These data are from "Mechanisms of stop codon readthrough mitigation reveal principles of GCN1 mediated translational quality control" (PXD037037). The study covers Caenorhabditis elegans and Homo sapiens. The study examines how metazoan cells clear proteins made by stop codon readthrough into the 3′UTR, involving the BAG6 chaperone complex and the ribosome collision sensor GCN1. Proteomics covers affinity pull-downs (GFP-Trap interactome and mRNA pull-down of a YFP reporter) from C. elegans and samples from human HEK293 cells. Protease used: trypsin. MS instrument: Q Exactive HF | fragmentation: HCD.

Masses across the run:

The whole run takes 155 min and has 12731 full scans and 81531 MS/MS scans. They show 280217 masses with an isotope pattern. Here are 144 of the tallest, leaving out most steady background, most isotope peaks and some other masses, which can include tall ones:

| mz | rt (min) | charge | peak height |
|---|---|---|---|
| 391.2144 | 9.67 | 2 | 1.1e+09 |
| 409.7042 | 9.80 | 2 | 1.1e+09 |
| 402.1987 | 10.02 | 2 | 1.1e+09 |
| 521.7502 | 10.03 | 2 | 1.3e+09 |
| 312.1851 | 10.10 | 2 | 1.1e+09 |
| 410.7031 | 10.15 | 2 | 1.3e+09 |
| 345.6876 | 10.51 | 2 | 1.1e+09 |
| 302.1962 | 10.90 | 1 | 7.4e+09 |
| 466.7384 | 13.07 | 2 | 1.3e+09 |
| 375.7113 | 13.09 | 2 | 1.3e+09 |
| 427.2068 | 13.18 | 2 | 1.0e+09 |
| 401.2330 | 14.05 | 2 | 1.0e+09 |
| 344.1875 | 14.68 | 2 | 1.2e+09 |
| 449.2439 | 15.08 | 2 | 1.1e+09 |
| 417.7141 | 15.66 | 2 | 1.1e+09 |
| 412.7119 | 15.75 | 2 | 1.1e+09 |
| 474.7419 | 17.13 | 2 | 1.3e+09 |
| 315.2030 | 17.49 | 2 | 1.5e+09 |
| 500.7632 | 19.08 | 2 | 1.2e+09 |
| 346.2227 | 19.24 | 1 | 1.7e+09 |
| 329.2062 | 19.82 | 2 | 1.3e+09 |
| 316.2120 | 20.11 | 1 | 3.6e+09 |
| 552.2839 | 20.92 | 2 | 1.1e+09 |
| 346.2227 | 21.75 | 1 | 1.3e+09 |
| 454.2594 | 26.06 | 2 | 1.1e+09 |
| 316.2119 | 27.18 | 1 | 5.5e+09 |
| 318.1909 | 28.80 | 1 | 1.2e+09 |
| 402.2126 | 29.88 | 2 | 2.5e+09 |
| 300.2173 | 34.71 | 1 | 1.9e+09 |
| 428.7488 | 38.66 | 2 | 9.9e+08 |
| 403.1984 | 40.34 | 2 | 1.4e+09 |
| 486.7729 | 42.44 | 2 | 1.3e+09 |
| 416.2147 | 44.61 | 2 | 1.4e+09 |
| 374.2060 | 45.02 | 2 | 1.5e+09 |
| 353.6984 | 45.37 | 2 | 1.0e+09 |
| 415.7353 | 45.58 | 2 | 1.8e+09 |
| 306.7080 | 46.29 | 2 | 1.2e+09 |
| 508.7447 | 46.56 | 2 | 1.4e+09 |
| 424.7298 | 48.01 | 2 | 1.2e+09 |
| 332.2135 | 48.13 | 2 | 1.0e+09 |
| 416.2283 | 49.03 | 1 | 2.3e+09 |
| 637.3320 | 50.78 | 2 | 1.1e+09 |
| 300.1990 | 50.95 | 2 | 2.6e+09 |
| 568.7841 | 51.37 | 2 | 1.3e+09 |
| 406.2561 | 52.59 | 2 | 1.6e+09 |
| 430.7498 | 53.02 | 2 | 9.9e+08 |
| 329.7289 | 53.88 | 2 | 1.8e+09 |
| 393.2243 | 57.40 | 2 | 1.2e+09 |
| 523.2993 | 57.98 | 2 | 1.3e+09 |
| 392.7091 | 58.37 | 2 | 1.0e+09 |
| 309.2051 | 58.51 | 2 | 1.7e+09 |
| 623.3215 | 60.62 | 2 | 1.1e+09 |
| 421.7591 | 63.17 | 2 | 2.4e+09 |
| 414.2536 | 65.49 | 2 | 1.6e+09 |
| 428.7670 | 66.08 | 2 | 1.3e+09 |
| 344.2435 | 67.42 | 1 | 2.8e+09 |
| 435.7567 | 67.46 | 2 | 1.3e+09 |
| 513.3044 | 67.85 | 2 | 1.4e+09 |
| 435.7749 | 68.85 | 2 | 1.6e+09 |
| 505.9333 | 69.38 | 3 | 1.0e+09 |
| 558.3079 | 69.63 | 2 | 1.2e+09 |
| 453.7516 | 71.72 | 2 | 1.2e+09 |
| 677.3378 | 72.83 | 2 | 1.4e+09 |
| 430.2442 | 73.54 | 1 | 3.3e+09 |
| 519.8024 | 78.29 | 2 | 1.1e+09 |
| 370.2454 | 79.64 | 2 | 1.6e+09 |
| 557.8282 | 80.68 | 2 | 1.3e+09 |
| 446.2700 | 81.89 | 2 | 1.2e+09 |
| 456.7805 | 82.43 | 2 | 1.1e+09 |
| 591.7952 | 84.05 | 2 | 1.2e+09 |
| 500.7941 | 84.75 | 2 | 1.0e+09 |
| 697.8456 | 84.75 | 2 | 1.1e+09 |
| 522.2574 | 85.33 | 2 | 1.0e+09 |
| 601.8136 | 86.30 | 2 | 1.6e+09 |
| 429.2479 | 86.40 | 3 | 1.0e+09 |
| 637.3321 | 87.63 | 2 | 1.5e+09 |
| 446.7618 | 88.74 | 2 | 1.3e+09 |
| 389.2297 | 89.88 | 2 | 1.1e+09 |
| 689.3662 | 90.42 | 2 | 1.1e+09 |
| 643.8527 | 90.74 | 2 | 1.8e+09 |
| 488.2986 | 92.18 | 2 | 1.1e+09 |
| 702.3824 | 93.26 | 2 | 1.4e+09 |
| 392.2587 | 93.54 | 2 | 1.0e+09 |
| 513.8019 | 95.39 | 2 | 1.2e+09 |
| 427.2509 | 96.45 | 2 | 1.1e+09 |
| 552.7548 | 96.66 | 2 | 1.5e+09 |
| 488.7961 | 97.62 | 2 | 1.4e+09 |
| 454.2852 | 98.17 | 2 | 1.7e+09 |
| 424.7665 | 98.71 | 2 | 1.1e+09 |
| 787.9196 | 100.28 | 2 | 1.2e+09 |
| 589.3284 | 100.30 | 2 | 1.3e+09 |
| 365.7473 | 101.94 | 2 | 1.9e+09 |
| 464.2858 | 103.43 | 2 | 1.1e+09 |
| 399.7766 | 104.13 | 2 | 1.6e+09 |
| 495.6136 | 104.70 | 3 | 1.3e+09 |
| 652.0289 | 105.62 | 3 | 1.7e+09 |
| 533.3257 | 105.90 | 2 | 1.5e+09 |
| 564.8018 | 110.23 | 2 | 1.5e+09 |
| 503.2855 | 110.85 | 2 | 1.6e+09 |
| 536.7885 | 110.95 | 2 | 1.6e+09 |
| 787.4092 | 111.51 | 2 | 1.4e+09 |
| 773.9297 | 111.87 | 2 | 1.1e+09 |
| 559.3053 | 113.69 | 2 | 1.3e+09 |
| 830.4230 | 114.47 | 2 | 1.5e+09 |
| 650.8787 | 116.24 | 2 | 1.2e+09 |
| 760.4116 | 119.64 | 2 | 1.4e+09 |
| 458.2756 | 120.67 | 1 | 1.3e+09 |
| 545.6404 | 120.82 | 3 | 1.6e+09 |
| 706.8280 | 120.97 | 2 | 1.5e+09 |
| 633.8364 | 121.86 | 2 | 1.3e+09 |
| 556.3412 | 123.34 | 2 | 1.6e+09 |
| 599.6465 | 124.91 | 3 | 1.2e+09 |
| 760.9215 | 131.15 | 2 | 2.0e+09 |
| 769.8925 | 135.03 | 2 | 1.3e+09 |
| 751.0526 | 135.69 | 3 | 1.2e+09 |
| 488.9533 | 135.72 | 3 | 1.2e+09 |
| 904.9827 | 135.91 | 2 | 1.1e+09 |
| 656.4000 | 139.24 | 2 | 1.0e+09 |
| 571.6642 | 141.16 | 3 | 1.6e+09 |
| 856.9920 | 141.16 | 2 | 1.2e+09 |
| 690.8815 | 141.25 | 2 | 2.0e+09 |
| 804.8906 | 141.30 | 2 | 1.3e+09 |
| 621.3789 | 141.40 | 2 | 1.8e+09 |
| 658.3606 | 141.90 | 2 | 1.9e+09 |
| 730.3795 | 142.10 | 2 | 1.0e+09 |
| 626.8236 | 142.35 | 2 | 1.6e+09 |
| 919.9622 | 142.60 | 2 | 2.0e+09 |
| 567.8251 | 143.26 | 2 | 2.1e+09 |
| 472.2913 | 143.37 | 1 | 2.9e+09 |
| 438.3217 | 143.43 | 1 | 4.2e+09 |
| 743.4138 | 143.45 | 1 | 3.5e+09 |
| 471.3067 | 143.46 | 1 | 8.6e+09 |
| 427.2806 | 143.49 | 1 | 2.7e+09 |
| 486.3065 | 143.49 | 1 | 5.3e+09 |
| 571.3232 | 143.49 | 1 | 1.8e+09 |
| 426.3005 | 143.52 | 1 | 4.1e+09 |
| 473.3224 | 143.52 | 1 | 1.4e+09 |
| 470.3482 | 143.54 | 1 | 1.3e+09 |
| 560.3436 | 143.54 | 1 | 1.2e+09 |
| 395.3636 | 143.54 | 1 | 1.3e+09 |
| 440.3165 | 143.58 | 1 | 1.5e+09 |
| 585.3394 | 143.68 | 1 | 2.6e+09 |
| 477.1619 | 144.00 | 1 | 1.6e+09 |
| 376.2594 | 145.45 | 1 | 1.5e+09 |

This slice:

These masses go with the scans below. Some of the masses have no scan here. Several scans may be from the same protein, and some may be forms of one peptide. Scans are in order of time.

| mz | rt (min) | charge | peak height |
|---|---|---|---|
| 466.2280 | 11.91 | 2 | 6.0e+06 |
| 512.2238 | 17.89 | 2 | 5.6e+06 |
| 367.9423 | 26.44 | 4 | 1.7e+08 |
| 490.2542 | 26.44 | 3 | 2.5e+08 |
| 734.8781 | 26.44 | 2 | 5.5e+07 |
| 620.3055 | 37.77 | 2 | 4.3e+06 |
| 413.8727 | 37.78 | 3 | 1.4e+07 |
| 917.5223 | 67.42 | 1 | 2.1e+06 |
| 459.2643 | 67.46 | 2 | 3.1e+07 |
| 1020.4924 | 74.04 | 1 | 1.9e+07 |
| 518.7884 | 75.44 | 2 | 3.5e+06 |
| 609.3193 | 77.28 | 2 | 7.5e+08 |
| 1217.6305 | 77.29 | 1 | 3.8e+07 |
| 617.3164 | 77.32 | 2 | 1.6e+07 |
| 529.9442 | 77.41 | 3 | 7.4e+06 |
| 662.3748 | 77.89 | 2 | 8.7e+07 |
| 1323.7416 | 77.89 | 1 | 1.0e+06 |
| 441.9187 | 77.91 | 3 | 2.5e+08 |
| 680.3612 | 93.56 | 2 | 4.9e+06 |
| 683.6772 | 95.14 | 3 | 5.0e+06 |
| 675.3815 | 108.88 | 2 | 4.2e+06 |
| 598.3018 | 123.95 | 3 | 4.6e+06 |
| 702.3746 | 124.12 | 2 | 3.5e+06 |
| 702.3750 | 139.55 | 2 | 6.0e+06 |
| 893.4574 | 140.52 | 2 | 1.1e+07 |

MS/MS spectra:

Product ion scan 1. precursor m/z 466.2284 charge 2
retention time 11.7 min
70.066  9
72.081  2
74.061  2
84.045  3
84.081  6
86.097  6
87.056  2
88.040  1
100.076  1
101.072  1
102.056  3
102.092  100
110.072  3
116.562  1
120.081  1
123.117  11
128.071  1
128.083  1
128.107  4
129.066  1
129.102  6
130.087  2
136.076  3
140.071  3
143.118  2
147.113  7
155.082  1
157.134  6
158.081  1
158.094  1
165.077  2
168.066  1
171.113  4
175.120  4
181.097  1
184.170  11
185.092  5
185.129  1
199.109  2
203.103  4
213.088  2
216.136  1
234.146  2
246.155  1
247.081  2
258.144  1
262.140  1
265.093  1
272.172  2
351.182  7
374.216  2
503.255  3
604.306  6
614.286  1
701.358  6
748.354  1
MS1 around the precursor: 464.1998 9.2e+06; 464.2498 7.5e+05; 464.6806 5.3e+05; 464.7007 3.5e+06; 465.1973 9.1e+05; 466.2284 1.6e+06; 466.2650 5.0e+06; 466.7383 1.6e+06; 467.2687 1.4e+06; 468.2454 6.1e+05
Fragment assignments:
| m/z | ion |
|---|---|
| 70.07 | Imm-P |
| 74.06 | Imm-T |
| 84.05 | Imm-E-H2O |
| 101.07 | Imm-Q |
| 102.06 | a1+ |
| 158.09 | y1-NH3+ |
| 175.12 | y1+ |
| 203.10 | a2+ |
| 213.09 | b2-H2O+ |
| 246.16 | y2+ |
| 351.18 | y6++ |
| 374.22 | y3+ |
| 503.26 | y4+ |
| 604.31 | y5+ |
| 701.36 | y6+ |
Rank 1: ETPTEQAR (99%)
From: Chondroitin sulfate synthase mig-22 (mig-22, P45895)

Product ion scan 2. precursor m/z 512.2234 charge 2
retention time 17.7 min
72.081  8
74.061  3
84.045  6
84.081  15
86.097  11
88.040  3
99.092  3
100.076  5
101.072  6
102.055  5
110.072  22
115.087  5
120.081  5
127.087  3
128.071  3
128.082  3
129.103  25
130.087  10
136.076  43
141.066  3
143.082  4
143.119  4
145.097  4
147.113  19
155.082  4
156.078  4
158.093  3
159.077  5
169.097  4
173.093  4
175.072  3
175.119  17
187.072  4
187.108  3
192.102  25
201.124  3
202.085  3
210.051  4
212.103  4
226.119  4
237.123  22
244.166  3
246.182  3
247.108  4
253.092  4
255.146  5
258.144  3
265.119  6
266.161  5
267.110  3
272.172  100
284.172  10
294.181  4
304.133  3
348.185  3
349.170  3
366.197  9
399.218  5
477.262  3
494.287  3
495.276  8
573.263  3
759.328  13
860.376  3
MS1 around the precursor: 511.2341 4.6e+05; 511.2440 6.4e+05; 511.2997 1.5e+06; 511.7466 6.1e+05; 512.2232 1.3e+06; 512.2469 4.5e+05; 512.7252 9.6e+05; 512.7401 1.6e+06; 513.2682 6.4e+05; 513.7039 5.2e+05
Fragment assignments:
| m/z | ion |
|---|---|
| 74.06 | Imm-T |
| 84.05 | Imm-E-H2O |
| 88.04 | Imm-D |
| 102.06 | Imm-E |
| 136.08 | Imm-Y |
| 141.07 | int. TG-H2O |
| 158.09 | y1-NH3+ |
| 159.08 | int. TG |
| 175.12 | y1+ |
| 187.07 | int. GE |
| 237.12 | a2+ |
| 247.11 | b2-H2O+ |
| 255.15 | y2-NH3+ |
| 265.12 | b2+ |
| 272.17 | y2+ |
| 304.13 | b3-H2O+ |
| 573.26 | y5+ |
| 759.33 | y7+ |
| 860.38 | y8+ |
Rank 1: YTGEADDPR (99%)
From: Domain of unknown function DX domain-containing protein (CELE_T10E9.4, O01600)

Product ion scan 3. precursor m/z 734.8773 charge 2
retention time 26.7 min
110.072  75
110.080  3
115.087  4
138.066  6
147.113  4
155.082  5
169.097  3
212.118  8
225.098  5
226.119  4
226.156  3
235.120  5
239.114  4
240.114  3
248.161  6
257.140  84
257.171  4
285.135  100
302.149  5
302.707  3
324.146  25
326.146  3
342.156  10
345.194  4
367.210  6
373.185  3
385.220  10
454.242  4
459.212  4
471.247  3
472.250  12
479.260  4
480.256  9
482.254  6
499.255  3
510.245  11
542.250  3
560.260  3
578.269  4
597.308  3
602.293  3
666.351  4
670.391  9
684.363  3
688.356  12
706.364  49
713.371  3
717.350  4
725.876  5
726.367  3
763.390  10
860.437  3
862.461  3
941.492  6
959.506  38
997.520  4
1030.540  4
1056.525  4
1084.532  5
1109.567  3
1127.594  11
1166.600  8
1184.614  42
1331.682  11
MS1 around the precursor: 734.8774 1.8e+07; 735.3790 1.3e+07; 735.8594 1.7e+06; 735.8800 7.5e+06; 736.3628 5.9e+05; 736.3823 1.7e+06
Fragment assignments:
| m/z | ion |
|---|---|
| 110.07 | Imm-H |
| 147.11 | y1+ |
| 155.08 | int. GP |
| 169.10 | int. PA |
| 225.10 | int. HS |
| 226.12 | int. GPA |
| 235.12 | int. PH |
| 239.11 | int. HT |
| 248.16 | y2+ |
| 257.14 | a2+ |
| 285.14 | b2+ |
| 302.15 | int. FGP |
| 324.15 | b3-H2O+ |
| 326.15 | int. SHT |
| 342.16 | b3+ |
| 367.21 | y3-H2O+ |
| 373.19 | int. FGPA |
| 385.22 | y3+ |
| 454.24 | y4-H2O+ |
| 459.21 | int. PHSH |
| 471.25 | y9-H2O++ |
| 472.25 | y4+ |
| 480.26 | y9++ |
| 482.25 | a5+ |
| 499.26 | b10++ |
| 510.25 | b5+ |
| 560.26 | int. PHSHT |
| 602.29 | b12-H2O++ |
| 666.35 | y13++ |
| 688.36 | y6-H2O+ |
| 706.36 | y6+ |
| 725.88 | p-H2O++ |
| 726.37 | p-NH3++ |
| 763.39 | b8+ |
| 860.44 | b9+ |
| 862.46 | y8+ |
| 941.49 | y9-H2O+ |
| 959.51 | y9+ |
| 1030.54 | y10+ |
| 1084.53 | b11+ |
| 1127.59 | y11+ |
| 1166.60 | y12-H2O+ |
| 1184.61 | y12+ |
| 1331.68 | y13+ |
Rank 1: HFGPAPGVPHSHTK (99%)
From: Large ribosomal subunit protein eL18 (rpl-18, O45946)

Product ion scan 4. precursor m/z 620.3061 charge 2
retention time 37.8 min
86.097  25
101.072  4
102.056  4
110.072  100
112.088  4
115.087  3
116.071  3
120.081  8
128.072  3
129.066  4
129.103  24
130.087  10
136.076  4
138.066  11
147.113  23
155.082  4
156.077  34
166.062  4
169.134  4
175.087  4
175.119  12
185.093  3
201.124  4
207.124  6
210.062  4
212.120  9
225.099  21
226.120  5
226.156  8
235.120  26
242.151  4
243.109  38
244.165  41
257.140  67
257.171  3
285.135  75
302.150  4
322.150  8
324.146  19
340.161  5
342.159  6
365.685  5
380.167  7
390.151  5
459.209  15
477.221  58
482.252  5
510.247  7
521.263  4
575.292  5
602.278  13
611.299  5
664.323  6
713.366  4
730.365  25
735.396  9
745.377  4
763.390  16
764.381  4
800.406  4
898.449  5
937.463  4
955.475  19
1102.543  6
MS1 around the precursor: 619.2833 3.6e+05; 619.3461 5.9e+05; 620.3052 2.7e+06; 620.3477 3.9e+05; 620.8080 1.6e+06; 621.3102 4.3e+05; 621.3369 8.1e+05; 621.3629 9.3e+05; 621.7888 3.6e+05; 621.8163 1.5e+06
Against scan 3, the neutral mass is about 229.14 Da lighter. The peaks in common include scan 3's b2+, b3+, b5+ and b8+. Shifted by that mass, divided by the ion's charge: scan 3's y3+ to 156.08 (y1+ here), y4+ to 243.11 (y2+ here), y6+ to 477.22 (y4+ here), y9+ to 730.37 (y7+ here), y9++ to 365.69 (y7++ here).
Fragment assignments:
| m/z | ion |
|---|---|
| 110.07 | Imm-H |
| 120.08 | Imm-F |
| 138.07 | y1-H2O+ |
| 155.08 | int. GP |
| 156.08 | y1+ |
| 207.12 | int. PH-CO |
| 225.10 | y2-H2O+ |
| 226.12 | int. GPA |
| 235.12 | int. PH |
| 243.11 | y2+ |
| 257.14 | a2+ |
| 285.14 | b2+ |
| 302.15 | int. FGP |
| 322.15 | int. PHS |
| 324.15 | b3-H2O+ |
| 342.16 | b3+ |
| 365.69 | y7++ |
| 380.17 | y3+ |
| 459.21 | y4-H2O+ |
| 477.22 | y4+ |
| 482.25 | a5+ |
| 510.25 | b5+ |
| 575.29 | int. PGVPHS |
| 611.30 | p-H2O++ |
| 664.32 | b7+ |
| 730.37 | y7+ |
| 735.40 | a8+ |
| 745.38 | b8-H2O+ |
| 763.39 | b8+ |
| 898.45 | y9+ |
| 937.46 | y10-H2O+ |
| 955.48 | y10+ |
| 1102.54 | y11+ |
Rank 1: HFGPAPGVPHSH (99%)
From: Large ribosomal subunit protein eL18 (rpl-18, O45946)

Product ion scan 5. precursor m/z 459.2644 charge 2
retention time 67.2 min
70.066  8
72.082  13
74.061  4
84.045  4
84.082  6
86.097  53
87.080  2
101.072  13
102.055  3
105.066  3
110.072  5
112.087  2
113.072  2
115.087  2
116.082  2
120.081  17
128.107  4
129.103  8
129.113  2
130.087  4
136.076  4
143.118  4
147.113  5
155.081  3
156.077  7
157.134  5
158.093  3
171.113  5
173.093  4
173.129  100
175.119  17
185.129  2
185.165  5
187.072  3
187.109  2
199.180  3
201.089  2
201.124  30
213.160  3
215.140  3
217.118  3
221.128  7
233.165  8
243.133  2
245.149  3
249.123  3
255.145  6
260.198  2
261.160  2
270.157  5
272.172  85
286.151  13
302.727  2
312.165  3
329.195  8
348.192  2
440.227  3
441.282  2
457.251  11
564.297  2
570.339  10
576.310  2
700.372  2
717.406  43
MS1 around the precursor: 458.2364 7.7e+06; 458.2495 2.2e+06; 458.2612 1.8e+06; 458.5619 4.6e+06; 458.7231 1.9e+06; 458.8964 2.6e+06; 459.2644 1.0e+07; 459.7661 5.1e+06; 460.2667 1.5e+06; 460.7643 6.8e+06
Fragment assignments:
| m/z | ion |
|---|---|
| 70.07 | Imm-P |
| 72.08 | Imm-V |
| 74.06 | a1+ |
| 84.05 | Imm-Q-NH3 |
| 86.10 | Imm-L/I |
| 101.07 | Imm-Q |
| 112.09 | Imm-R-NH3 |
| 120.08 | Imm-F |
| 129.11 | Imm-R |
| 155.08 | int. GP |
| 158.09 | y1-NH3+ |
| 173.13 | a2+ |
| 175.12 | y1+ |
| 201.12 | b2+ |
| 233.17 | int. FL-CO |
| 255.15 | y2-NH3+ |
| 261.16 | int. FL |
| 272.17 | y2+ |
| 312.17 | y3-NH3+ |
| 329.20 | y3+ |
| 348.19 | b3+ |
| 440.23 | y4-NH3+ |
| 457.25 | y4+ |
| 570.34 | y5+ |
| 700.37 | y6-NH3+ |
| 717.41 | y6+ |
Rank 1: TVFLQGPR (99%)
From: Large ribosomal subunit protein eL18 (rpl-18, O45946)

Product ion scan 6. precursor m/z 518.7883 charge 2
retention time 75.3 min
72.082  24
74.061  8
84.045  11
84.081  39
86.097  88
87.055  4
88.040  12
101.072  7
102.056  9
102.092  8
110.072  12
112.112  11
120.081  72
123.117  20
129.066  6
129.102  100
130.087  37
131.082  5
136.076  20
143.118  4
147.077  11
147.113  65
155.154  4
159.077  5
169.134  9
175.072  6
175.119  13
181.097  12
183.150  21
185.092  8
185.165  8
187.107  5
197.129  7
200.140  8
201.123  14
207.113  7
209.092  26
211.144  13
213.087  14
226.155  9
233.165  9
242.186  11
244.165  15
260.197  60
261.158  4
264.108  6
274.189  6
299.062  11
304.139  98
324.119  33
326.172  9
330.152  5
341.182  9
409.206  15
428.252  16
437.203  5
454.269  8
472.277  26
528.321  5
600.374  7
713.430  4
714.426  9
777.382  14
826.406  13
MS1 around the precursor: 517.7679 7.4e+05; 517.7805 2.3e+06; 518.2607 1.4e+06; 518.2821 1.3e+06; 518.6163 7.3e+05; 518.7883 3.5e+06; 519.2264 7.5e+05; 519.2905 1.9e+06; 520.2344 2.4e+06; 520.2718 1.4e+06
Fragment assignments:
| m/z | ion |
|---|---|
| 84.05 | a1+ |
| 84.08 | Imm-K-NH3 |
| 86.10 | Imm-L/I |
| 88.04 | Imm-D |
| 101.07 | Imm-Q |
| 129.10 | y1-H2O+ |
| 130.09 | y1-NH3+ |
| 147.11 | y1+ |
| 181.10 | a2+ |
| 209.09 | b2+ |
| 242.19 | y2-H2O+ |
| 260.20 | y2+ |
| 324.12 | b3+ |
| 326.17 | int. PDL |
| 341.18 | int. KPD |
| 409.21 | a4+ |
| 437.20 | b4+ |
| 454.27 | y4-H2O+ |
| 472.28 | y4+ |
| 600.37 | y5+ |
| 777.38 | b7+ |
Rank 1: [Gln->pyro-Glu]-QPDLKPDLK (99%)
From: Domain of unknown function DX domain-containing protein (CELE_T10E9.4, O01600)

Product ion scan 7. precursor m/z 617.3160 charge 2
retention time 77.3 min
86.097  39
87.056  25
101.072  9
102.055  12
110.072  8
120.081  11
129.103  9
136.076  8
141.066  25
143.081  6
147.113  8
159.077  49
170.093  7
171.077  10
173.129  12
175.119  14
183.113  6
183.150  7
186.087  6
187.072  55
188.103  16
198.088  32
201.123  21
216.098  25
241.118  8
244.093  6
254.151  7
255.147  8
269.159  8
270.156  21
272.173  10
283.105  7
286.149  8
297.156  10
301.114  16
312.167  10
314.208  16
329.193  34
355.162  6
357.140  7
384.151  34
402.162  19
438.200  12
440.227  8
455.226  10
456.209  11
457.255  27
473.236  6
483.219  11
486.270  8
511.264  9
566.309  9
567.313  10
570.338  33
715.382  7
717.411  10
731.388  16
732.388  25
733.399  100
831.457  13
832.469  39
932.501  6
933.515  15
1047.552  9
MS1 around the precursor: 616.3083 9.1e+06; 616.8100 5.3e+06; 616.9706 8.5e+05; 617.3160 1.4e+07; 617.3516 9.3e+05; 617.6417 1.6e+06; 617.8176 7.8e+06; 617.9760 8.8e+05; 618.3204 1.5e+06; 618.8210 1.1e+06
Fragment assignments: none
Rank 1: unidentified

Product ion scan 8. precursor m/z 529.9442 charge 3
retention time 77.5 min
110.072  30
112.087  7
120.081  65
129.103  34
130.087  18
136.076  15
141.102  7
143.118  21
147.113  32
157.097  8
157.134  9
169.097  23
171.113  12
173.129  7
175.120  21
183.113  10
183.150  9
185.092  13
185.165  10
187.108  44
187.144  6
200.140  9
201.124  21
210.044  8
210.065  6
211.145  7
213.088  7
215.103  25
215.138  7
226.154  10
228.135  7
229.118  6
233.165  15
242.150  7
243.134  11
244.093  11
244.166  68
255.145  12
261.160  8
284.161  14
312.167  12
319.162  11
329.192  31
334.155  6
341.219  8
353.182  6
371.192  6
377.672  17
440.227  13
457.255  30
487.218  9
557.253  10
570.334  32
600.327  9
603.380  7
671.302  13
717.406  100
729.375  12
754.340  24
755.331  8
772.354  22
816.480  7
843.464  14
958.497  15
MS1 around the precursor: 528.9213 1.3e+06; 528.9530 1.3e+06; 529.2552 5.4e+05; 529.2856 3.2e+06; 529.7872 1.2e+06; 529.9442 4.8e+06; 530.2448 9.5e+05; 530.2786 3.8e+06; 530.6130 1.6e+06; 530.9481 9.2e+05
Compared with scan 5, this peptide measures about 670.30 Da heavier. Recurring here: that scan's y1+, y3+, y4+, y5+ and y6+.
Fragment assignments:
| m/z | ion |
|---|---|
| 112.09 | Imm-R-NH3 |
| 120.08 | Imm-F |
| 157.10 | a2+ |
| 173.13 | int. TV-CO |
| 175.12 | y1+ |
| 183.11 | int. TV-H2O |
| 185.09 | b2+ |
| 201.12 | int. TV |
| 233.17 | int. FL-CO |
| 242.15 | int. LQ |
| 244.09 | int. EN |
| 255.15 | y2-NH3+ |
| 261.16 | int. FL |
| 284.16 | int. PK[Carboxymethyl] |
| 312.17 | y3-NH3+ |
| 329.19 | y3+ |
| 353.18 | b3-H2O+ |
| 371.19 | b3+ |
| 377.67 | b7-H2O++ |
| 440.23 | y4-NH3+ |
| 457.26 | y4+ |
| 487.22 | int. K[Carboxymethyl]GEN |
| 557.25 | b5+ |
| 570.33 | y5+ |
| 671.30 | b6+ |
| 717.41 | y6+ |
| 754.34 | b7-H2O+ |
| 755.33 | b7-NH3+ |
| 772.35 | b7+ |
| 816.48 | y7+ |
Rank 1: SPK[Carboxymethyl]GENTVFLQGPR (75%)
From: Large ribosomal subunit protein eL18 (rpl-18, O45946), if the peptide is right

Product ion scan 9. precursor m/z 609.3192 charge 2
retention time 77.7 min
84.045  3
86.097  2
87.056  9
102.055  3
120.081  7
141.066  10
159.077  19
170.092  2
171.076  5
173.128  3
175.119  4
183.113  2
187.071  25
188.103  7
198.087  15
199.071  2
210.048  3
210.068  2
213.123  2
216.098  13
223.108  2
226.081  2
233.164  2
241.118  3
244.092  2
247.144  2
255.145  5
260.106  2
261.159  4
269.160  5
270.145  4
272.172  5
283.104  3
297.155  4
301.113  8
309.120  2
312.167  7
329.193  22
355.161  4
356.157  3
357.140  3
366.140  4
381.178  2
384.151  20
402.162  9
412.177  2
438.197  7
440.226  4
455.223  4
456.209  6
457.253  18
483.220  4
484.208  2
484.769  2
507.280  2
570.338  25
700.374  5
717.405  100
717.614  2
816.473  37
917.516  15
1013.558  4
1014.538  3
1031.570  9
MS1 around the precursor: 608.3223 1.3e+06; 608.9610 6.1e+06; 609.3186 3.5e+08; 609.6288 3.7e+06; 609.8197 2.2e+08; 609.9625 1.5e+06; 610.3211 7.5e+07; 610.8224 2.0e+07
Against scan 5, the neutral mass is about 300.11 Da heavier. Shared peaks include that scan's y1+, y2+, y3+, y4+, y5+ and y6+.
Fragment assignments:
| m/z | ion |
|---|---|
| 84.05 | Imm-E-H2O |
| 86.10 | Imm-L/I |
| 87.06 | Imm-N |
| 102.06 | Imm-E |
| 120.08 | Imm-F |
| 159.08 | a2+ |
| 175.12 | y1+ |
| 187.07 | b2+ |
| 188.10 | int. NT-CO |
| 198.09 | int. NT-H2O |
| 216.10 | int. NT |
| 226.08 | int. EN-H2O |
| 233.16 | int. FL-CO |
| 244.09 | int. EN |
| 247.14 | int. VF |
| 255.15 | y2-NH3+ |
| 261.16 | int. FL |
| 272.17 | y2+ |
| 283.10 | b3-H2O+ |
| 301.11 | b3+ |
| 312.17 | y3-NH3+ |
| 329.19 | y3+ |
| 384.15 | b4-H2O+ |
| 402.16 | b4+ |
| 440.23 | y4-NH3+ |
| 457.25 | y4+ |
| 483.22 | b5-H2O+ |
| 484.21 | b5-NH3+ |
| 507.28 | y9-H2O++ |
| 570.34 | y5+ |
| 700.37 | y6-NH3+ |
| 717.41 | y6+ |
| 816.47 | y7+ |
| 917.52 | y8+ |
| 1013.56 | y9-H2O+ |
| 1014.54 | y9-NH3+ |
| 1031.57 | y9+ |
Rank 1: GENTVFLQGPR (99%)
From: Large ribosomal subunit protein eL18 (rpl-18, O45946)

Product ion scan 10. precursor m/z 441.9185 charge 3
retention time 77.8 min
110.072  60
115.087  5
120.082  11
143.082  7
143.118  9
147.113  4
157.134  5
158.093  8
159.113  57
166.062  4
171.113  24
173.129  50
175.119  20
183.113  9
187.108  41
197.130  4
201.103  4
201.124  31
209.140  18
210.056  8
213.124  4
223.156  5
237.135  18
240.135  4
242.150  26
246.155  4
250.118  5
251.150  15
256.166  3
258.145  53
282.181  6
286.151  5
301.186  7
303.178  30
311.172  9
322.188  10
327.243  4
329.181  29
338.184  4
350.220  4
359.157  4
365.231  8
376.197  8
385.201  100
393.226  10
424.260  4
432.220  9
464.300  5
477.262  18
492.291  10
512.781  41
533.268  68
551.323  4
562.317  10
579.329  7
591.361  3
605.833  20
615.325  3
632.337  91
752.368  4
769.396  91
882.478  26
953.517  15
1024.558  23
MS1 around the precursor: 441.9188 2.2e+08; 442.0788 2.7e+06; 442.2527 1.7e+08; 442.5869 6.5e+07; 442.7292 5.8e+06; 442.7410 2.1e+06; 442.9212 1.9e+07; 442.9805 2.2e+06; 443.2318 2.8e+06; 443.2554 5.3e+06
Fragment assignments:
| m/z | ion |
|---|---|
| 110.07 | Imm-H |
| 115.09 | int. AA-CO |
| 143.08 | int. AA |
| 143.12 | int. VA-CO |
| 158.09 | y1-NH3+ |
| 159.11 | int. SV-CO |
| 171.11 | int. VA |
| 173.13 | a2+ |
| 175.12 | y1+ |
| 183.11 | b2-H2O+ |
| 187.11 | int. SV |
| 201.12 | b2+ |
| 209.14 | int. HV-CO |
| 223.16 | int. LH-CO |
| 237.14 | int. HV |
| 240.14 | int. SVA-H2O |
| 242.15 | int. VAA |
| 246.16 | y2+ |
| 251.15 | int. LH |
| 256.17 | int. AAL |
| 258.15 | int. SVA |
| 282.18 | b3-H2O+ |
| 286.15 | y3-NH3+ |
| 303.18 | y3+ |
| 322.19 | int. ALH |
| 329.18 | int. SVAA |
| 338.18 | int. HVT |
| 350.22 | int. LHV |
| 359.16 | int. TEGA |
| 376.20 | y7-H2O++ |
| 385.20 | y7++ |
| 393.23 | int. AALH |
| 424.26 | b5-H2O+ |
| 432.22 | y4+ |
| 477.26 | y9++ |
| 512.78 | y10++ |
| 533.27 | y5+ |
| 562.32 | y11++ |
| 605.83 | y12++ |
| 632.34 | y6+ |
| 752.37 | y7-NH3+ |
| 769.40 | y7+ |
| 882.48 | y8+ |
| 953.52 | y9+ |
| 1024.56 | y10+ |
Rank 1: ISVAALHVTEGAR (99%)
From: Large ribosomal subunit protein eL18 (rpl-18, O45946)

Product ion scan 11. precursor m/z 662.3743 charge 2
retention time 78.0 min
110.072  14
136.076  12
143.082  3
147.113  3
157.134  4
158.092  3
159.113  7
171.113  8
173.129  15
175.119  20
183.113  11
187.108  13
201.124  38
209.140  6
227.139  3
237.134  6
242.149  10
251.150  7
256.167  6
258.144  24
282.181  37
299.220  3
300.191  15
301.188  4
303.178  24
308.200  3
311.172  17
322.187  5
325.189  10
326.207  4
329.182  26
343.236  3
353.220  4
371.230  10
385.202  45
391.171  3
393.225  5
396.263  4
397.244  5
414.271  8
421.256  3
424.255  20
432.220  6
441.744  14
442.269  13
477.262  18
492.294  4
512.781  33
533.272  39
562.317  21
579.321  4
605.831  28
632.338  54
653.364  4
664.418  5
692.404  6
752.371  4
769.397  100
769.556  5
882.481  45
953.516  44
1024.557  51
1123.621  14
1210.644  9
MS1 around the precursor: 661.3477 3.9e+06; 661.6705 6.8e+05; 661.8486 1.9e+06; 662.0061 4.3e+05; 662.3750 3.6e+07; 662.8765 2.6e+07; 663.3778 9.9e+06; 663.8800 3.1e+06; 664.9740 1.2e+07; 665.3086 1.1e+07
The same neutral mass as scan 10, in a different charge state and at about the same time. The peaks in common include that scan's y7++, y8+, y9+, y9++, y10+, y10++, y11++ and y12++.
Fragment assignments:
| m/z | ion |
|---|---|
| 110.07 | Imm-H |
| 143.08 | int. AA |
| 158.09 | y1-NH3+ |
| 159.11 | int. SV-CO |
| 171.11 | int. VA |
| 173.13 | a2+ |
| 175.12 | y1+ |
| 183.11 | b2-H2O+ |
| 187.11 | int. SV |
| 201.12 | b2+ |
| 209.14 | int. HV-CO |
| 237.13 | int. HV |
| 242.15 | int. VAA |
| 251.15 | int. LH |
| 256.17 | int. AAL |
| 258.14 | int. SVA |
| 282.18 | b3-H2O+ |
| 300.19 | b3+ |
| 303.18 | y3+ |
| 322.19 | int. ALH |
| 329.18 | int. SVAA |
| 343.24 | a4+ |
| 353.22 | b4-H2O+ |
| 371.23 | b4+ |
| 385.20 | y7++ |
| 393.23 | int. AALH |
| 414.27 | a5+ |
| 421.26 | int. ALHV |
| 424.26 | b5-H2O+ |
| 432.22 | y4+ |
| 441.74 | y8++ |
| 442.27 | b5+ |
| 477.26 | y9++ |
| 512.78 | y10++ |
| 533.27 | y5+ |
| 562.32 | y11++ |
| 605.83 | y12++ |
| 632.34 | y6+ |
| 653.36 | p-H2O++ |
| 664.42 | a7+ |
| 692.40 | b7+ |
| 752.37 | y7-NH3+ |
| 769.40 | y7+ |
| 882.48 | y8+ |
| 953.52 | y9+ |
| 1024.56 | y10+ |
| 1123.62 | y11+ |
| 1210.64 | y12+ |
Rank 1: ISVAALHVTEGAR (99%)
From: Large ribosomal subunit protein eL18 (rpl-18, O45946)

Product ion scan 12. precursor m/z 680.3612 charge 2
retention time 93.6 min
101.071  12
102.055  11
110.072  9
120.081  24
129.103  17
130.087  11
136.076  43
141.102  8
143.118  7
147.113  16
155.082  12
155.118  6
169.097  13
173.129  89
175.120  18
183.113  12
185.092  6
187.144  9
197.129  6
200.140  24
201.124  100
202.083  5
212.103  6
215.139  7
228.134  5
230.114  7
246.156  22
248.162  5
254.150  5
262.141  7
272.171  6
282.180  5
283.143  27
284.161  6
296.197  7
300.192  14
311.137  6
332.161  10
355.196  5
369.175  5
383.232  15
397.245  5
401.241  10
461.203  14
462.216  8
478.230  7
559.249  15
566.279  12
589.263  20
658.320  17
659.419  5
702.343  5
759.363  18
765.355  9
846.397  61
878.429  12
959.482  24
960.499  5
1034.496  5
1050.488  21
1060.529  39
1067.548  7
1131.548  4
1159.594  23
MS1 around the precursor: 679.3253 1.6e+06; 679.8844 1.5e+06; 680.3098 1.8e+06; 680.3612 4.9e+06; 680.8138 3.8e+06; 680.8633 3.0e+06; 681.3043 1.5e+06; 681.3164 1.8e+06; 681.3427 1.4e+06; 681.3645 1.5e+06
Fragment assignments:
| m/z | ion |
|---|---|
| 173.13 | a2+ |
| 175.12 | y1+ |
| 183.11 | b2-H2O+ |
| 187.14 | int. TL-CO |
| 197.13 | int. TL-H2O |
| 201.12 | b2+ |
| 215.14 | int. TL |
| 246.16 | y2+ |
| 282.18 | b3-H2O+ |
| 300.19 | b3+ |
| 383.23 | b4-H2O+ |
| 401.24 | b4+ |
| 559.25 | y5+ |
| 658.32 | y6+ |
| 759.36 | y7+ |
| 846.40 | y8+ |
| 959.48 | y9+ |
| 1060.53 | y10+ |
| 1159.59 | y11+ |
Rank 1: TVVTLSTVTD[Dehydrated]DAR (40%) / TVVTLSTVTDD[Dehydrated]AR (40%) / TVVTLSTVT[Dehydrated]DDAR (10%)
The site of the modification is ambiguous.
From: Large ribosomal subunit protein eL18 (rpl-18, O45946)

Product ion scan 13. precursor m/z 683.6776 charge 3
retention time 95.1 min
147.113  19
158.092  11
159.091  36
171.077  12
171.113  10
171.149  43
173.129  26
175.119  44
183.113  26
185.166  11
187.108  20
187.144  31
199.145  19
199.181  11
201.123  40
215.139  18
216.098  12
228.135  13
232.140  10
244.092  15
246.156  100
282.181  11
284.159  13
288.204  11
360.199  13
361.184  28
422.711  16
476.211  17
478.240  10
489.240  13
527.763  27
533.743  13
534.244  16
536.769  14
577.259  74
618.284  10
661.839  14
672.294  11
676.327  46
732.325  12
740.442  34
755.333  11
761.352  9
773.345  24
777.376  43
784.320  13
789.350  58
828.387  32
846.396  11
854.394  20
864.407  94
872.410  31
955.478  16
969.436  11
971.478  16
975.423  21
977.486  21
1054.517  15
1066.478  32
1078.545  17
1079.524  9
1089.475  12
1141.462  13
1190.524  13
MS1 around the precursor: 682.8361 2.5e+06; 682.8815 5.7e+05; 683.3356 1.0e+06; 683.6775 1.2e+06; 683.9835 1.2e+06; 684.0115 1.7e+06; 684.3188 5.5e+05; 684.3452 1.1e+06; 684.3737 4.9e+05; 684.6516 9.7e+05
Fragment assignments:
| m/z | ion |
|---|---|
| 158.09 | y1-NH3+ |
| 171.15 | int. VV-CO |
| 173.13 | int. TV-CO |
| 175.12 | y1+ |
| 183.11 | int. TV-H2O |
| 187.14 | int. TL-CO |
| 199.15 | int. VV |
| 201.12 | int. TV |
| 215.14 | int. TL |
| 216.10 | int. NE-CO |
| 244.09 | int. NE |
| 246.16 | y2+ |
| 361.18 | y3+ |
| 476.21 | y4+ |
| 527.76 | b10-H2O++ |
| 536.77 | b10++ |
| 577.26 | y5+ |
| 672.29 | b6+ |
| 676.33 | y6+ |
| 755.33 | b7-H2O+ |
| 773.35 | b7+ |
| 777.38 | y7+ |
| 846.40 | y8-H2O+ |
| 854.39 | b8-H2O+ |
| 864.41 | y8+ |
| 872.41 | b8+ |
| 971.48 | b9+ |
| 977.49 | y9+ |
| 1054.52 | b10-H2O+ |
| 1078.55 | y10+ |
Rank 1: AGNENK[Carboxymethyl]TVVTLSTVTDDAR (65%)
From: Large ribosomal subunit protein eL18 (rpl-18, O45946), if the peptide is right

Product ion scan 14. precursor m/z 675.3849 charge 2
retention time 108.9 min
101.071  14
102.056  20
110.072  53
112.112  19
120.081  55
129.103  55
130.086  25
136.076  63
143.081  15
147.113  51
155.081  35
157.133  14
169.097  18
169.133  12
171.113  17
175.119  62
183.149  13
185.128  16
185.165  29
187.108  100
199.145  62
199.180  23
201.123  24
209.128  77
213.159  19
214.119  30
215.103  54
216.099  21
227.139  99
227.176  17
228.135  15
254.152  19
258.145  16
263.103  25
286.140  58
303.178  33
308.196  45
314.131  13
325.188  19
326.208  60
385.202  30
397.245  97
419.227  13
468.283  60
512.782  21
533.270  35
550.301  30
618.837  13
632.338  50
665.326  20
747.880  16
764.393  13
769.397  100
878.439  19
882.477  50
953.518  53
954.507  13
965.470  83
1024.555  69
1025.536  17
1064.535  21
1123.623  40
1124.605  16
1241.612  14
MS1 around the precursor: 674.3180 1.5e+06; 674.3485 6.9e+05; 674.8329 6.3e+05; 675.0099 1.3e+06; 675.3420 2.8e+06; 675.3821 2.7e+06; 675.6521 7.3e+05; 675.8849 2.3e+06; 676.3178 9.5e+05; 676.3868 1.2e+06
Against scan 11, the neutral mass is about 26.02 Da heavier. Shared peaks include scan 11's y6+, y7+, y7++, y8+, y9+, y10+, y10++ and y11+. Shifted by that mass: scan 11's b2+ to 227.14, b3+ to 326.21, b4+ to 397.25, b5+ to 468.28.
Fragment assignments:
| m/z | ion |
|---|---|
| 102.06 | Imm-E |
| 110.07 | Imm-H |
| 112.11 | a1+ |
| 143.08 | int. AA |
| 157.13 | int. AL-CO |
| 169.10 | int. SV-H2O |
| 171.11 | int. VA |
| 175.12 | y1+ |
| 185.13 | int. AL |
| 187.11 | int. SV |
| 199.15 | a2+ |
| 201.12 | int. VT |
| 209.13 | b2-H2O+ |
| 227.14 | b2+ |
| 258.15 | int. SVA |
| 303.18 | y3+ |
| 308.20 | b3-H2O+ |
| 326.21 | b3+ |
| 385.20 | y7++ |
| 397.25 | b4+ |
| 468.28 | b5+ |
| 512.78 | y10++ |
| 533.27 | y5+ |
| 632.34 | y6+ |
| 769.40 | y7+ |
| 882.48 | y8+ |
| 953.52 | y9+ |
| 1024.56 | y10+ |
| 1123.62 | y11+ |
Rank 1: [Delta:H(2)C(2)]-ISVAALHVTEGAR (85%)
From: Large ribosomal subunit protein eL18 (rpl-18, O45946)

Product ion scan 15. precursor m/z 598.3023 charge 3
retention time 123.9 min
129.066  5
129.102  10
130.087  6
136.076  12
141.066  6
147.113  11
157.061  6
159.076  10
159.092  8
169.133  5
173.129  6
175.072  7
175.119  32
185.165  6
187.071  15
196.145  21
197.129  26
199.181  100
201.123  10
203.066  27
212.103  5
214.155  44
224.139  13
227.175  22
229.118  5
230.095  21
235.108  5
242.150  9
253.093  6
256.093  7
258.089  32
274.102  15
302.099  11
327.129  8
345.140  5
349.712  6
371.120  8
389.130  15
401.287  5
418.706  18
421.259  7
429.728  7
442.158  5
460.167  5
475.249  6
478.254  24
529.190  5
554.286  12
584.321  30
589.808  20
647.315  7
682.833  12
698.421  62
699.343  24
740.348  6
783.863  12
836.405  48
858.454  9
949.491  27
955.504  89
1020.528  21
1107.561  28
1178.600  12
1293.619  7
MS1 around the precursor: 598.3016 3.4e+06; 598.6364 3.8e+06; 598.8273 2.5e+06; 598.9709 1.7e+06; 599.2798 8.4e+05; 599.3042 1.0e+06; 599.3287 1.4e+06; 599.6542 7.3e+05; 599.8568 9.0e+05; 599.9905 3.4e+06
Fragment assignments:
| m/z | ion |
|---|---|
| 136.08 | Imm-Y |
| 141.07 | int. AS-H2O |
| 159.08 | int. AS |
| 173.13 | int. LS-CO |
| 175.07 | int. SD-CO |
| 175.12 | y1+ |
| 187.07 | int. DA |
| 199.18 | a2+ |
| 201.12 | int. LS |
| 203.07 | int. SD |
| 227.18 | b2+ |
| 253.09 | int. HD |
| 256.09 | int. SDA-H2O |
| 274.10 | int. SDA |
| 302.10 | int. DAD |
| 345.14 | int. ADAS |
| 389.13 | int. SDAD |
| 418.71 | y6++ |
| 421.26 | y3+ |
| 475.25 | y7++ |
| 554.29 | y9++ |
| 584.32 | y4+ |
| 647.32 | y11++ |
| 682.83 | y12++ |
| 699.34 | y5+ |
| 740.35 | y13++ |
| 783.86 | y14++ |
| 836.41 | y6+ |
| 949.49 | y7+ |
| 1020.53 | y8+ |
| 1107.56 | y9+ |
| 1178.60 | y10+ |
| 1293.62 | y11+ |
Rank 1: LLSDADASALHDYFVR (99%)
From: Chondroitin sulfate synthase mig-22 (mig-22, P45895)

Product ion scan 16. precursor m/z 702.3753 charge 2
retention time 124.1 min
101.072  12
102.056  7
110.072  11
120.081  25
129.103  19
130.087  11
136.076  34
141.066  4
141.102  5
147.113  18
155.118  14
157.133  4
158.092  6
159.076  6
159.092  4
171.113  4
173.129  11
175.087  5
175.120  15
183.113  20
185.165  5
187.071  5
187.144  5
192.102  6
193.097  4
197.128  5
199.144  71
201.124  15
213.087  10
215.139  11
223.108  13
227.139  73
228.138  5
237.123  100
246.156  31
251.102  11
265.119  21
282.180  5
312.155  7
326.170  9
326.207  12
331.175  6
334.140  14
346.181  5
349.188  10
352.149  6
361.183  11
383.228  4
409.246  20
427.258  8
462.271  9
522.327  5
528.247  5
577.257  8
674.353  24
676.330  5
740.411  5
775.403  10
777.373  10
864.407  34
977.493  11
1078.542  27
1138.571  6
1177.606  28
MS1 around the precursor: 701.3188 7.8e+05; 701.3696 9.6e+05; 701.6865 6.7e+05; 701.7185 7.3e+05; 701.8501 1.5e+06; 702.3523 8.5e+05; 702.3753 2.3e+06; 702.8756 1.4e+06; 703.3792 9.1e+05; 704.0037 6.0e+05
Fragment assignments:
| m/z | ion |
|---|---|
| 158.09 | y1-NH3+ |
| 159.08 | int. DA-CO |
| 173.13 | int. VT-CO |
| 175.12 | y1+ |
| 183.11 | int. VT-H2O |
| 187.07 | int. DA |
| 187.14 | int. TL-CO |
| 197.13 | int. TL-H2O |
| 199.14 | a2+ |
| 201.12 | int. VT |
| 215.14 | int. TL |
| 227.14 | b2+ |
| 246.16 | y2+ |
| 326.21 | b3+ |
| 361.18 | y3+ |
| 409.25 | b4-H2O+ |
| 427.26 | b4+ |
| 522.33 | b5-H2O+ |
| 577.26 | y5+ |
| 676.33 | y6+ |
| 777.37 | y7+ |
| 864.41 | y8+ |
| 977.49 | y9+ |
| 1078.54 | y10+ |
| 1177.61 | y11+ |
Rank 1: [Delta:H(2)C(2)]-TVVTLSTVTDDAR (75%)
From: Large ribosomal subunit protein eL18 (rpl-18, O45946), if the peptide is right

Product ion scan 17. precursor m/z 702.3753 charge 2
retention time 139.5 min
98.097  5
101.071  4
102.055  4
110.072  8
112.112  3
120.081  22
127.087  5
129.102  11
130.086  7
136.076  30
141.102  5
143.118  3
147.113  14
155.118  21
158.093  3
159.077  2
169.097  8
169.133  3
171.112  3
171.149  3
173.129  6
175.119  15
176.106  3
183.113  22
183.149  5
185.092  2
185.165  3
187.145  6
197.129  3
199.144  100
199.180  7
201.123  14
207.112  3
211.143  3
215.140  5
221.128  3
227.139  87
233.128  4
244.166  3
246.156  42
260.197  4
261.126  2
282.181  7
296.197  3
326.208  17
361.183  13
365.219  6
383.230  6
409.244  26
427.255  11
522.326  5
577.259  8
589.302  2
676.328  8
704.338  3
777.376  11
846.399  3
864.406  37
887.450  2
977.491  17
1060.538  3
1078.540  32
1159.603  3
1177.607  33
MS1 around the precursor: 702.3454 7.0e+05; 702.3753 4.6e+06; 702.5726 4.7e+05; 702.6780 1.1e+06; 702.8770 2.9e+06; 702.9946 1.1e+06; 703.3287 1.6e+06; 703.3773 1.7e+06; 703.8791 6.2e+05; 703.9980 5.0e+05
Fragment assignments:
| m/z | ion |
|---|---|
| 158.09 | y1-NH3+ |
| 173.13 | int. VT-CO |
| 175.12 | y1+ |
| 183.11 | int. VT-H2O |
| 187.15 | int. TL-CO |
| 197.13 | int. TL-H2O |
| 199.14 | a2+ |
| 201.12 | int. VT |
| 215.14 | int. TL |
| 227.14 | b2+ |
| 246.16 | y2+ |
| 326.21 | b3+ |
| 361.18 | y3+ |
| 409.24 | b4-H2O+ |
| 427.26 | b4+ |
| 522.33 | b5-H2O+ |
| 577.26 | y5+ |
| 589.30 | y11++ |
| 676.33 | y6+ |
| 777.38 | y7+ |
| 846.40 | y8-H2O+ |
| 864.41 | y8+ |
| 977.49 | y9+ |
| 1078.54 | y10+ |
| 1159.60 | y11-H2O+ |
| 1177.61 | y11+ |
Rank 1: [Delta:H(2)C(2)]-TVVTLSTVTDDAR (70%)
From: Large ribosomal subunit protein eL18 (rpl-18, O45946), if the peptide is right

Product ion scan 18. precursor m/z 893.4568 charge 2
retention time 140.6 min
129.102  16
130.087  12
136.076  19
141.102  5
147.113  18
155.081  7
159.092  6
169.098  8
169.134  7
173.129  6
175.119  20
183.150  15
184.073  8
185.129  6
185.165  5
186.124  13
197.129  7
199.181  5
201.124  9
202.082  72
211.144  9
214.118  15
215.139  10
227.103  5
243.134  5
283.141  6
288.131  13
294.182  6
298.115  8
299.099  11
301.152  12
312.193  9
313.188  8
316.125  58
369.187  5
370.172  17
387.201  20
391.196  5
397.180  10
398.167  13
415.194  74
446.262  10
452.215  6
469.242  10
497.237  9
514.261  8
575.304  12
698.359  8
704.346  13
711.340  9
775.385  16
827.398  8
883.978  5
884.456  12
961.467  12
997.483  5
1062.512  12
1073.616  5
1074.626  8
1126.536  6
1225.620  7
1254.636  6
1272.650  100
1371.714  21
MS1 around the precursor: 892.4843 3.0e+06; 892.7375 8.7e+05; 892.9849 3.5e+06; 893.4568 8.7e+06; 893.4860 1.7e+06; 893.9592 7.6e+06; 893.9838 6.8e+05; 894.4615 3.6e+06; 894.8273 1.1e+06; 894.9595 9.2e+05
Fragment assignments:
| m/z | ion |
|---|---|
| 129.10 | y1-H2O+ |
| 130.09 | y1-NH3+ |
| 147.11 | y1+ |
| 159.09 | Imm-W |
| 169.13 | int. VP-CO |
| 183.15 | int. PL-CO |
| 184.07 | b2-H2O+ |
| 186.12 | int. NV-CO |
| 197.13 | int. VP |
| 202.08 | b2+ |
| 211.14 | int. PL |
| 214.12 | int. NV |
| 215.14 | int. LT |
| 243.13 | int. LE |
| 283.14 | int. SNV-H2O |
| 288.13 | a3+ |
| 294.18 | int. PLT-H2O |
| 298.12 | b3-H2O+ |
| 299.10 | b3-NH3+ |
| 301.15 | int. SNV |
| 312.19 | int. PLT |
| 313.19 | int. NVV |
| 316.13 | b3+ |
| 387.20 | a4+ |
| 397.18 | b4-H2O+ |
| 398.17 | b4-NH3+ |
| 415.19 | b4+ |
| 446.26 | y4+ |
| 497.24 | b5-NH3+ |
| 514.26 | b5+ |
| 575.30 | y5+ |
| 704.35 | y6+ |
| 775.39 | y7+ |
| 884.46 | p-H2O++ |
| 961.47 | y8+ |
| 1062.51 | y9+ |
| 1254.64 | y11-H2O+ |
| 1272.65 | y11+ |
| 1371.71 | y12+ |
Rank 1: NSNVVPLTWAEEGLEK (99%)
From: Domain of unknown function DX domain-containing protein (CELE_T10E9.4, O01600)

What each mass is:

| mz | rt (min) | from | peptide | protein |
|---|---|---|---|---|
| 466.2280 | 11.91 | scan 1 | ETPTEQAR | mig-22 |
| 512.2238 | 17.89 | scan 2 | YTGEADDPR | Domain of unknown function DX domain-containing protein (O01600) |
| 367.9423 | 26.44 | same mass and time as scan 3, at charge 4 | HFGPAPGVPHSHTK | rpl-18 |
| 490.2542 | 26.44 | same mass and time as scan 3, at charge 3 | HFGPAPGVPHSHTK | rpl-18 |
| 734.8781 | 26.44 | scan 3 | HFGPAPGVPHSHTK | rpl-18 |
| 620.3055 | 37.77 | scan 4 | HFGPAPGVPHSH | rpl-18 |
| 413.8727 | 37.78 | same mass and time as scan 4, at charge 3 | HFGPAPGVPHSH | rpl-18 |
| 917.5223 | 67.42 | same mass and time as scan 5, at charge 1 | TVFLQGPR | rpl-18 |
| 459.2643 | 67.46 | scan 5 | TVFLQGPR | rpl-18 |
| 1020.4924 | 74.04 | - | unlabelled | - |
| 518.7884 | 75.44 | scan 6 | [Gln->pyro-Glu]-QPDLKPDLK | Domain of unknown function DX domain-containing protein (O01600) |
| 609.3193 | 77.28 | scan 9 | GENTVFLQGPR | rpl-18 |
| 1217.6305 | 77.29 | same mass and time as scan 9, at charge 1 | GENTVFLQGPR | rpl-18 |
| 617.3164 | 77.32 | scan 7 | unlabelled | - |
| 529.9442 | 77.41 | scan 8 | SPK[Carboxymethyl]GENTVFLQGPR (uncertain) | rpl-18, if the peptide is right |
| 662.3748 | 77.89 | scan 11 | ISVAALHVTEGAR | rpl-18 |
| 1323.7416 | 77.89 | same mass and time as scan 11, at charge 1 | ISVAALHVTEGAR | rpl-18 |
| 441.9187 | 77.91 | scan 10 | ISVAALHVTEGAR | rpl-18 |
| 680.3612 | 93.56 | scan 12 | TVVTLSTVTD[Dehydrated]DAR (site uncertain) | rpl-18 |
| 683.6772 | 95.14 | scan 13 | AGNENK[Carboxymethyl]TVVTLSTVTDDAR (uncertain) | rpl-18, if the peptide is right |
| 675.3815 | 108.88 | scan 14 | [Delta:H(2)C(2)]-ISVAALHVTEGAR | rpl-18 |
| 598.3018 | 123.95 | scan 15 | LLSDADASALHDYFVR | mig-22 |
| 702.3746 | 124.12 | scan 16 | [Delta:H(2)C(2)]-TVVTLSTVTDDAR (uncertain) | rpl-18, if the peptide is right |
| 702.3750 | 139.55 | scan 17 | [Delta:H(2)C(2)]-TVVTLSTVTDDAR (uncertain) | rpl-18, if the peptide is right |
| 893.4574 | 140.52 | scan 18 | NSNVVPLTWAEEGLEK | Domain of unknown function DX domain-containing protein (O01600) |

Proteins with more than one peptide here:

- Scans 1 and 15: 2 peptides of Chondroitin sulfate synthase mig-22 (mig-22, P45895). These scans cover residues 316-331 and 674-681 of its 804 residues.
- Scans 2, 6 and 18: 3 peptides of Domain of unknown function DX domain-containing protein (CELE_T10E9.4, O01600). These scans cover residues 118-126, 150-165 and 220-228 of its 649 residues.
- Scans 3, 4, 5, 9, 10, 11, 12 and 14: 6 peptides of Large ribosomal subunit protein eL18 (rpl-18, O45946). These scans cover residues 79-91, 98-110, 133-143 and 151-164 of its 188 residues. Scans 8, 13, 16 and 17 may belong here too.